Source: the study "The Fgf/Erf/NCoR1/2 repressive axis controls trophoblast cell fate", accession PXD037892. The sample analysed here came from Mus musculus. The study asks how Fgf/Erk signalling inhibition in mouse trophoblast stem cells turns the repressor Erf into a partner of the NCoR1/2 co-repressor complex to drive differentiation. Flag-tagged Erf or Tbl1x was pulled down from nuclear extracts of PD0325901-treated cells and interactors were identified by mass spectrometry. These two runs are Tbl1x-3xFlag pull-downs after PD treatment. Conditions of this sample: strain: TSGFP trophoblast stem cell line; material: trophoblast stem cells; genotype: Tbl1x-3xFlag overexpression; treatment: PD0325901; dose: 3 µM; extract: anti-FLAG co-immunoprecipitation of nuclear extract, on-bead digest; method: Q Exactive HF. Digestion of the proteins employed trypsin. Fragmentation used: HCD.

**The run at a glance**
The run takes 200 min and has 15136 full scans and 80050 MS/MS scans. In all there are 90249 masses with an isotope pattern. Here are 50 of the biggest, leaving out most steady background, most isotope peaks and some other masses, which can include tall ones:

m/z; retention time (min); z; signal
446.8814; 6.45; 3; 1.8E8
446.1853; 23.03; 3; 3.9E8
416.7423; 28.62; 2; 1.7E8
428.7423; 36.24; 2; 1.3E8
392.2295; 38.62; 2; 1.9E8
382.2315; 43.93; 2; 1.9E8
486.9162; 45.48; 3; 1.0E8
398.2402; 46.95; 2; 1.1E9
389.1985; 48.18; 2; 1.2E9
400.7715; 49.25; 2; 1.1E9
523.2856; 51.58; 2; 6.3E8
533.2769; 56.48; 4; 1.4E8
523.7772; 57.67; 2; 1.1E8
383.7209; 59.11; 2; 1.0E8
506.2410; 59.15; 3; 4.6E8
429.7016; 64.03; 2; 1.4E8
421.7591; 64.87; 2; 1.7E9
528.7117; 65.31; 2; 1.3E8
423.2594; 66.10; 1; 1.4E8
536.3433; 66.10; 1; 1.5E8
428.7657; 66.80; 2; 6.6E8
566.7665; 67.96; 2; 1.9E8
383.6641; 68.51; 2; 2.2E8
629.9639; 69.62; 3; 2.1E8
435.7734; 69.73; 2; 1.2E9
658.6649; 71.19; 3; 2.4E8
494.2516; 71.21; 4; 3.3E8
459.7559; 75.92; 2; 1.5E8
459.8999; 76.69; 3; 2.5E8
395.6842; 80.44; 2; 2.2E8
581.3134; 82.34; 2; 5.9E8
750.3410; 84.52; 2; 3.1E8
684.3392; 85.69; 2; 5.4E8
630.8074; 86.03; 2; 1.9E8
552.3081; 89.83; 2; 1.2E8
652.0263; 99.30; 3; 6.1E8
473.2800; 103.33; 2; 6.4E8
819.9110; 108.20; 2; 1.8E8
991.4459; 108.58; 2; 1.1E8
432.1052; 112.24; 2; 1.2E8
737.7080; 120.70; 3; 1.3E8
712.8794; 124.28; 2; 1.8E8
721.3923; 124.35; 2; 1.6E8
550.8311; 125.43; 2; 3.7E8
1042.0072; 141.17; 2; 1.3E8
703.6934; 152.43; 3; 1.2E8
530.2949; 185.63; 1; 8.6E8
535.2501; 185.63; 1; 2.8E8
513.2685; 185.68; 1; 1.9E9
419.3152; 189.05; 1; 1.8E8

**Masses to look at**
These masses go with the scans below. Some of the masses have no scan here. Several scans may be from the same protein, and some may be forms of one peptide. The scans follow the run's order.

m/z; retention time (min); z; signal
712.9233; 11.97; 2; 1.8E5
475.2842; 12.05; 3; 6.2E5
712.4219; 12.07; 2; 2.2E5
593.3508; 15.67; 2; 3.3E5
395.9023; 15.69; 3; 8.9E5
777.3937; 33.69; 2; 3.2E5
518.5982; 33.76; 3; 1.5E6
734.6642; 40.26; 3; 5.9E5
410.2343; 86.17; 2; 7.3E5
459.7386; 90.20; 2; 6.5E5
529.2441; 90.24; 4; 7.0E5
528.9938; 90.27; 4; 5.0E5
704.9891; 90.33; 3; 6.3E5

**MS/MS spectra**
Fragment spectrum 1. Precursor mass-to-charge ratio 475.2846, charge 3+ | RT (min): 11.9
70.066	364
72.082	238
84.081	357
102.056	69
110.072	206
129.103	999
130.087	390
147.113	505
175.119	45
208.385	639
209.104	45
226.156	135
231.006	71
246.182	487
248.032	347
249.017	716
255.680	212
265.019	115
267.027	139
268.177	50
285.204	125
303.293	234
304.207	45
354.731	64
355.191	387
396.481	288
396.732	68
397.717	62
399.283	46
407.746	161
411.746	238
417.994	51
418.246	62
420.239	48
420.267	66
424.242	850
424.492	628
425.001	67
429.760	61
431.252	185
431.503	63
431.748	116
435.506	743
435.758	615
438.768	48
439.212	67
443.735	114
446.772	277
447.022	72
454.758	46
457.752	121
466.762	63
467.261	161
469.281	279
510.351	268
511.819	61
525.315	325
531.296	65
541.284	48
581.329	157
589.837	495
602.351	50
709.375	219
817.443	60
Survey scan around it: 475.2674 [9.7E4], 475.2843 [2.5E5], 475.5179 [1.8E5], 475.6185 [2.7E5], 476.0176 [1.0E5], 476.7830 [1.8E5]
Matched peaks:
147.113 → y1
246.182 → y2
602.351 → y5
817.443 → y7
457.752 → y8^2
285.204 → b2
510.351 → b4
255.680 → b4^2
304.207 → b5^2
354.731 → b6^2
525.315 → b9^2
589.837 → b10^2
129.103 → y1-18
130.087 → y1-17
268.177 → b2-17
581.329 → b10-17^2
469.281 → prec-18^3
70.066 → imm P
72.082 → imm V
84.081 → imm K-17
102.056 → imm E
Leading candidate: RKPKPTNQVEVK (near certain)

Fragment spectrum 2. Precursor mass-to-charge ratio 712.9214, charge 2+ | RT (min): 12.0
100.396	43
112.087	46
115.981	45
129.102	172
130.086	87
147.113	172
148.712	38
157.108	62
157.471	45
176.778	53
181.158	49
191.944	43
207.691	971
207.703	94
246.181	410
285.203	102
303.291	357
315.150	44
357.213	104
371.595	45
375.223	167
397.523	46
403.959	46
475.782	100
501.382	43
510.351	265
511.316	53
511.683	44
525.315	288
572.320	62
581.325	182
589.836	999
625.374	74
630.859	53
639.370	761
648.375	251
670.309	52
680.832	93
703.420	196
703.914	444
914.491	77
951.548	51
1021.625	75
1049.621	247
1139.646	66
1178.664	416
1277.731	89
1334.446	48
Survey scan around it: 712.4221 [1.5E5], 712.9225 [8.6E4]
Matched peaks:
147.113 → y1
246.181 → y2
375.223 → y3
914.491 → y8
1139.646 → y10
285.203 → b2
510.351 → b4
475.782 → b8^2
1049.621 → b9
525.315 → b9^2
1178.664 → b10
589.836 → b10^2
1277.731 → b11
639.370 → b11^2
129.102 → y1-18
130.086 → y1-17
357.213 → y3-18
581.325 → b10-17^2
630.859 → b11-17^2
1021.625 → a9
703.420 → prec-18^2
703.914 → prec-17^2
112.087 → imm R-17
Leading candidate: RKPKPTNQVEVK with an M+1 precursor (near certain)

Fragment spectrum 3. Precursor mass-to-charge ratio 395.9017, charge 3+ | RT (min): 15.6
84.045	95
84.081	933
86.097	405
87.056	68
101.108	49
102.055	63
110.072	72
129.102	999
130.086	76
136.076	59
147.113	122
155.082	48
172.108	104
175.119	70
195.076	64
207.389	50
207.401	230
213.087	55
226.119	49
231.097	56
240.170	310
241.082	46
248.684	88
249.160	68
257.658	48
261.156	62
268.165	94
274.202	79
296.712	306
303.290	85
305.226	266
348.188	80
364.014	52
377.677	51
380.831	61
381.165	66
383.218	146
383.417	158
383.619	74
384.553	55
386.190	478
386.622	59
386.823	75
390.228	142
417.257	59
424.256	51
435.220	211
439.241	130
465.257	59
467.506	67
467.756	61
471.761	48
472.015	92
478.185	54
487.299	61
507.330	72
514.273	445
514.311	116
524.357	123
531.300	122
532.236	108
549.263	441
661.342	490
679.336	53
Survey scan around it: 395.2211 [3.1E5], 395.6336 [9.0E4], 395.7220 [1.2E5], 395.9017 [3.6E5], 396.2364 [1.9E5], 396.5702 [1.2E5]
Matched peaks:
147.113 → y1
261.156 → y2
348.188 → y3
435.220 → y4
549.263 → y5
465.257 → y9^2
129.102 → b2^2
524.357 → b5
130.086 → y1-17
532.236 → y5-17
240.170 → b2-17
507.330 → b5-17
101.108 → a1
390.228 → prec-17^3
268.165 → internal-PGL
84.081 → imm K-17
86.097 → imm L/I
87.056 → imm N
Leading candidate: KKPGLLNSSNK (near certain)

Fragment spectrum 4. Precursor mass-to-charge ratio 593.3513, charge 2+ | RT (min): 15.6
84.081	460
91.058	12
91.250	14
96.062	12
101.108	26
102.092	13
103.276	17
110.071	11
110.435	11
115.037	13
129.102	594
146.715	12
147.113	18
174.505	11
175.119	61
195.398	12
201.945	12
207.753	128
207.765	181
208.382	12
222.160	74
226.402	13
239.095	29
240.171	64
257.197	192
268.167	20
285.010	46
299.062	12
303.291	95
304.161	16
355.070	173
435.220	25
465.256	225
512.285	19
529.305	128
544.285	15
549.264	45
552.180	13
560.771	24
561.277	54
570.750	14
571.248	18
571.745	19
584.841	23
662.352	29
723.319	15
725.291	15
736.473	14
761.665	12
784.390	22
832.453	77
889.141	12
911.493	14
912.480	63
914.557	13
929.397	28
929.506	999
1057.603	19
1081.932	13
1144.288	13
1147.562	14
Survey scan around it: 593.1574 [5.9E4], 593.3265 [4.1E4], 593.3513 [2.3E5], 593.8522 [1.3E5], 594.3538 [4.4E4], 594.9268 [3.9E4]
The same neutral mass as scan 3, at another charge and at about the same time. Recurring here: that scan's y1, y4, y5 and y9^2.
Matched peaks:
147.113 → y1
435.220 → y4
549.264 → y5
662.352 → y6
832.453 → y8
929.506 → y9
465.256 → y9^2
1057.603 → y10
529.305 → y10^2
257.197 → b2
129.102 → y1-18
911.493 → y9-18
912.480 → y9-17
240.171 → b2-17
101.108 → a1
584.841 → prec-17^2
268.167 → internal-PGL
84.081 → imm K-17
Leading candidate: KKPGLLNSSNK (near certain)

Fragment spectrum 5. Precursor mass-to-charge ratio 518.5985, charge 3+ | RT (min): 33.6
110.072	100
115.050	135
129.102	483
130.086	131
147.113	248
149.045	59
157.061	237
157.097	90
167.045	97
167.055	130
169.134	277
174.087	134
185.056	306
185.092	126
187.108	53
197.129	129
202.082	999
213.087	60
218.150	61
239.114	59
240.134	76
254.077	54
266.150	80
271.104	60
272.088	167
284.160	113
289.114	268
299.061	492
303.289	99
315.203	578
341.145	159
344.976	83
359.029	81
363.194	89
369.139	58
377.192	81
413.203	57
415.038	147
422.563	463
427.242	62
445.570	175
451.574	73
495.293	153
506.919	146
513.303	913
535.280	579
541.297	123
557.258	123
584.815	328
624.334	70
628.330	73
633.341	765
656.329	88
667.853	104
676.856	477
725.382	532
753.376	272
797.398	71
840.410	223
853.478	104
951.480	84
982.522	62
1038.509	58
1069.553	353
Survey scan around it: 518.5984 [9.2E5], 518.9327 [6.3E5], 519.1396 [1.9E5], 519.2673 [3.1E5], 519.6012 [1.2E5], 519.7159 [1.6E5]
Matched peaks:
147.113 → y1
218.150 → y2
315.203 → y3
513.303 → y5
628.330 → y6
725.382 → y7
363.194 → y7^2
853.478 → y8
427.242 → y8^2
982.522 → y9
1069.553 → y10
535.280 → y10^2
584.815 → y11^2
633.341 → y12^2
422.563 → y12^3
676.856 → y13^2
451.574 → y13^3
202.082 → b2
289.114 → b3
129.102 → y1-18
130.086 → y1-17
495.293 → y5-18
624.334 → y12-18^2
667.853 → y13-18^2
185.056 → b2-17
271.104 → b3-18
272.088 → b3-17
369.139 → b4-17
174.087 → a2
157.097 → internal-SP-28
169.134 → internal-PV-28
185.092 → internal-SP
187.108 → internal-VS
197.129 → internal-PV
213.087 → internal-PD
266.150 → internal-SPV-18
284.160 → internal-SPV
413.203 → internal-PVSE
541.297 → internal-PVSEK
Leading candidate: SNSPVSEKPDPTPAK (near certain)

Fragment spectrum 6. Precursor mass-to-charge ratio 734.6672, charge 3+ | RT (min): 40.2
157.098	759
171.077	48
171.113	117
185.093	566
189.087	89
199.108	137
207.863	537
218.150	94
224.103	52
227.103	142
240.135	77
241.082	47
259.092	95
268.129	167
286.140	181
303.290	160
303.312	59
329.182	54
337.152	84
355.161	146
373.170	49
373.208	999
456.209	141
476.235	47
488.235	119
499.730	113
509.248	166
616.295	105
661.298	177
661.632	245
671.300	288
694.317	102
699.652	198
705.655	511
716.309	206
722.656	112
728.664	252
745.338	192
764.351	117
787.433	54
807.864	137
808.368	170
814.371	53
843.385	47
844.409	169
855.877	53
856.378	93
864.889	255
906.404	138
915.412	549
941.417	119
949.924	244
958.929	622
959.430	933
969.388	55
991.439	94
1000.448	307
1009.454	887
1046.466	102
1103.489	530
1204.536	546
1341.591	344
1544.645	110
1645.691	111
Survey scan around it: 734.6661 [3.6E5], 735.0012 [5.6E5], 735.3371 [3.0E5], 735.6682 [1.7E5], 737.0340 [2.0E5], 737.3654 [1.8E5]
Matched peaks:
373.208 → y3
488.235 → y4
616.295 → y5
745.338 → y6
844.409 → y7
959.430 → y8
1046.466 → y9
1103.489 → y10
1204.536 → y11
1341.591 → y12
671.300 → y12^2
764.351 → y14^2
807.864 → y15^2
864.889 → y16^2
915.412 → y17^2
958.929 → y18^2
1009.454 → y19^2
705.655 → y20^3
185.093 → b2
286.140 → b3
373.170 → b4
499.730 → b10^2
941.417 → y8-18
855.877 → y16-18^2
856.378 → y16-17^2
949.924 → y18-18^2
1000.448 → y19-18^2
268.129 → b3-18
355.161 → b4-18
456.209 → b5-18
843.385 → b9-18
157.098 → a2
728.664 → prec-18^3
171.077 → internal-TS-18
171.113 → internal-PT-28
189.087 → internal-TS
199.108 → internal-PT
227.103 → internal-PE
808.368 → y15^2 13C
Leading candidate: SPTSTNSSVHTGSDVEQDPEK (near certain)

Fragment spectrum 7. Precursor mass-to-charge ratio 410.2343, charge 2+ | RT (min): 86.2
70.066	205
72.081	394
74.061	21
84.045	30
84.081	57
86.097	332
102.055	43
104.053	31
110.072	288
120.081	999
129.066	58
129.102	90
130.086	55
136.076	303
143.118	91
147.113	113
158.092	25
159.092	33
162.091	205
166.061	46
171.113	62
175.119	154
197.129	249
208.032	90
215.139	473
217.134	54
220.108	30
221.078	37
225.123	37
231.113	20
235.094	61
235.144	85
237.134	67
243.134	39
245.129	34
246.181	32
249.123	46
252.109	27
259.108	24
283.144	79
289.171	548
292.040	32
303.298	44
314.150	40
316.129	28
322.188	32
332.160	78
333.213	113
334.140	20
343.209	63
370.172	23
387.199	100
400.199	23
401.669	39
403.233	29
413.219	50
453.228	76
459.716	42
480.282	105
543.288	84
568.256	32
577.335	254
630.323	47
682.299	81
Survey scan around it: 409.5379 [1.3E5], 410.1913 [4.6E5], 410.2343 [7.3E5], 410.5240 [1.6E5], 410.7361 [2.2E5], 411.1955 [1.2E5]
Matched peaks:
147.113 → y1
246.181 → y2
333.213 → y3
480.282 → y4
577.335 → y5
289.171 → y5^2
243.134 → b2
129.102 → y1-18
130.086 → y1-17
225.123 → b2-18
102.055 → a1
215.139 → a2
217.134 → internal-PF-28
245.129 → internal-PF
314.150 → internal-PFS-18
332.160 → internal-PFS
70.066 → imm P
72.081 → imm V
84.045 → imm E-18
84.081 → imm K-17
86.097 → imm L/I
120.081 → imm F
Leading candidate: EIPFSVK (very likely)

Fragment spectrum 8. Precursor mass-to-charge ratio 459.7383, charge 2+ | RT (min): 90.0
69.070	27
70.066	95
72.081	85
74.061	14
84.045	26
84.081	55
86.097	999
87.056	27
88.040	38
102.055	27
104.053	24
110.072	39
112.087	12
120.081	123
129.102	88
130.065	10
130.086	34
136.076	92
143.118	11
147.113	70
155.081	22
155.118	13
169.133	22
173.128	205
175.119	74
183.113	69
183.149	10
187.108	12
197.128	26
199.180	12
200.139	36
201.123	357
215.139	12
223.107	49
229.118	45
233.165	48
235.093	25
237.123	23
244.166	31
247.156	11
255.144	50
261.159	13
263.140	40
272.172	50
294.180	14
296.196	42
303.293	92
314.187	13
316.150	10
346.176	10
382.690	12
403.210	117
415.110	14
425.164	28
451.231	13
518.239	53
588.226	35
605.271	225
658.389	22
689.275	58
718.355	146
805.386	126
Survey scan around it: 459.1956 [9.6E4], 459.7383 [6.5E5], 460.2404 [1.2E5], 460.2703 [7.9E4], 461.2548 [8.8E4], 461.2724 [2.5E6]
Matched peaks:
175.119 → y1
272.172 → y2
403.210 → y3
518.239 → y4
605.271 → y5
718.355 → y6
805.386 → y7
201.123 → b2
255.144 → y2-17
183.113 → b2-18
296.196 → b3-18
173.128 → a2
316.150 → internal-LSD
70.066 → imm P
86.097 → imm L/I
88.040 → imm D
104.053 → imm M
112.087 → imm R-17
Leading candidate: ISLSDMPR (near certain)

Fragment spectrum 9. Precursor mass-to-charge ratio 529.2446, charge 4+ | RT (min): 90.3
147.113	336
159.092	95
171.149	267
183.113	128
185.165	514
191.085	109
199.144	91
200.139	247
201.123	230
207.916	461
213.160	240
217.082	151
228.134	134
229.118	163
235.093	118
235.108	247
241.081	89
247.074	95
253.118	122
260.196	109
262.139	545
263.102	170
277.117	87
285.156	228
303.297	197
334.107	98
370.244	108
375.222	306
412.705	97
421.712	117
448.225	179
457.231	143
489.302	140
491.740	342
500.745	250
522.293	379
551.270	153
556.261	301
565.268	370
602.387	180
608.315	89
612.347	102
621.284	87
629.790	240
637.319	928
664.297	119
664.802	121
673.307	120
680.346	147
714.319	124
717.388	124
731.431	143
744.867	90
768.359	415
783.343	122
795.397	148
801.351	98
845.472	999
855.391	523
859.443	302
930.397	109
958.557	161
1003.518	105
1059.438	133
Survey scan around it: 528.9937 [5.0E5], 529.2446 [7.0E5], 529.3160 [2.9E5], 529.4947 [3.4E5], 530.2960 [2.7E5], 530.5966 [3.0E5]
Matched peaks:
147.113 → y1
262.139 → y2
375.222 → y3
522.293 → y4
637.319 → y5
768.359 → y6
855.391 → y7
200.139 → b2
608.315 → b6
421.712 → b8^2
457.231 → b9^2
500.745 → b10^2
565.268 → b11^2
629.790 → b12^2
673.307 → b13^2
183.113 → b2-17
412.705 → b8-18^2
448.225 → b9-18^2
491.740 → b10-18^2
556.261 → b11-18^2
664.297 → b13-18^2
201.123 → internal-LD-28
217.082 → internal-SE
229.118 → internal-LD
235.108 → internal-FS
247.074 → internal-MD
263.102 → internal-DF
334.107 → internal-SMD
664.802 → b13-18^2 13C
Leading candidate: KAPSSHFSASEESMDFLDK with an M+1 precursor (near certain)

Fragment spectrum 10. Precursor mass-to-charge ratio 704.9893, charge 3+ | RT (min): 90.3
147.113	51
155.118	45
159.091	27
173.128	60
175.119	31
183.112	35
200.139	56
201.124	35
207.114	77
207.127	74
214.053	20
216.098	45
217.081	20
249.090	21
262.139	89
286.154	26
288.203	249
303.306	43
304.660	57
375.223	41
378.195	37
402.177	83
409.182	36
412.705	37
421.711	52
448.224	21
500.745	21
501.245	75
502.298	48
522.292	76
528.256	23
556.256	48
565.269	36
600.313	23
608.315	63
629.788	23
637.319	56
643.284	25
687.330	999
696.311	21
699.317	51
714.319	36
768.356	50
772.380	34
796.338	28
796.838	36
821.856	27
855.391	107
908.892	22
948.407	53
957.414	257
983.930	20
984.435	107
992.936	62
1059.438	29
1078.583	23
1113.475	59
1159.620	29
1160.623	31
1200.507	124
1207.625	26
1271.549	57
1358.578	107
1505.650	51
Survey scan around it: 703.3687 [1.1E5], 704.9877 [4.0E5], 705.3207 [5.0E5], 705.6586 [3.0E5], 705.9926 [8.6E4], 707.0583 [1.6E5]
Matched peaks:
147.113 → y1
262.139 → y2
375.223 → y3
522.292 → y4
637.319 → y5
768.356 → y6
855.391 → y7
984.435 → y8
1113.475 → y9
1200.507 → y10
1271.549 → y11
1358.578 → y12
1505.650 → y13
821.856 → y14^2
908.892 → y16^2
957.414 → y17^2
992.936 → y18^2
200.139 → b2
608.315 → b6
304.660 → b6^2
378.195 → b7^2
421.711 → b8^2
500.745 → b10^2
565.269 → b11^2
629.788 → b12^2
796.338 → b15^2
983.930 → b18^2
948.407 → y17-18^2
183.112 → b2-17
412.705 → b8-18^2
448.224 → b9-18^2
556.256 → b11-18^2
699.317 → prec-17^3
217.081 → internal-SE
409.182 → internal-PSSH
643.284 → internal-PSSHFS
796.838 → b15^2 13C
Leading candidate: KAPSSHFSASEESMDFLDK (near certain)

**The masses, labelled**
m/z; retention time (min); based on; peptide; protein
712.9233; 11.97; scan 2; RKPKPTNQVEVK with an M+1 precursor; Zmynd8
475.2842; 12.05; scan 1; RKPKPTNQVEVK; Zmynd8
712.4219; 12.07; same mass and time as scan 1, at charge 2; RKPKPTNQVEVK; Zmynd8
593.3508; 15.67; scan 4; KKPGLLNSSNK; Zmynd8
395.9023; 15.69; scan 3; KKPGLLNSSNK; Zmynd8
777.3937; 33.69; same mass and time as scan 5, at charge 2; SNSPVSEKPDPTPAK; Zmynd8
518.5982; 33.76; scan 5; SNSPVSEKPDPTPAK; Zmynd8
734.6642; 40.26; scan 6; SPTSTNSSVHTGSDVEQDPEK; Zmynd8
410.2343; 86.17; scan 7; EIPFSVK; Zmynd8
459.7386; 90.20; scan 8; ISLSDMPR; Zmynd8
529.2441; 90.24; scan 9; KAPSSHFSASEESMDFLDK with an M+1 precursor; Zmynd8
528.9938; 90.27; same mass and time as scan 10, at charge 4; KAPSSHFSASEESMDFLDK; Zmynd8
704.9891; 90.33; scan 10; KAPSSHFSASEESMDFLDK; Zmynd8

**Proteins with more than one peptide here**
- Scans 1, 2, 3, 4, 5, 6, 7, 8, 9 and 10: 7 peptides of Zinc finger, MYND-type containing 8 (Zmynd8, A2A482). These scans cover residues 46-56, 302-308, 399-446, 611-622 and 627-641 of its 1206 residues.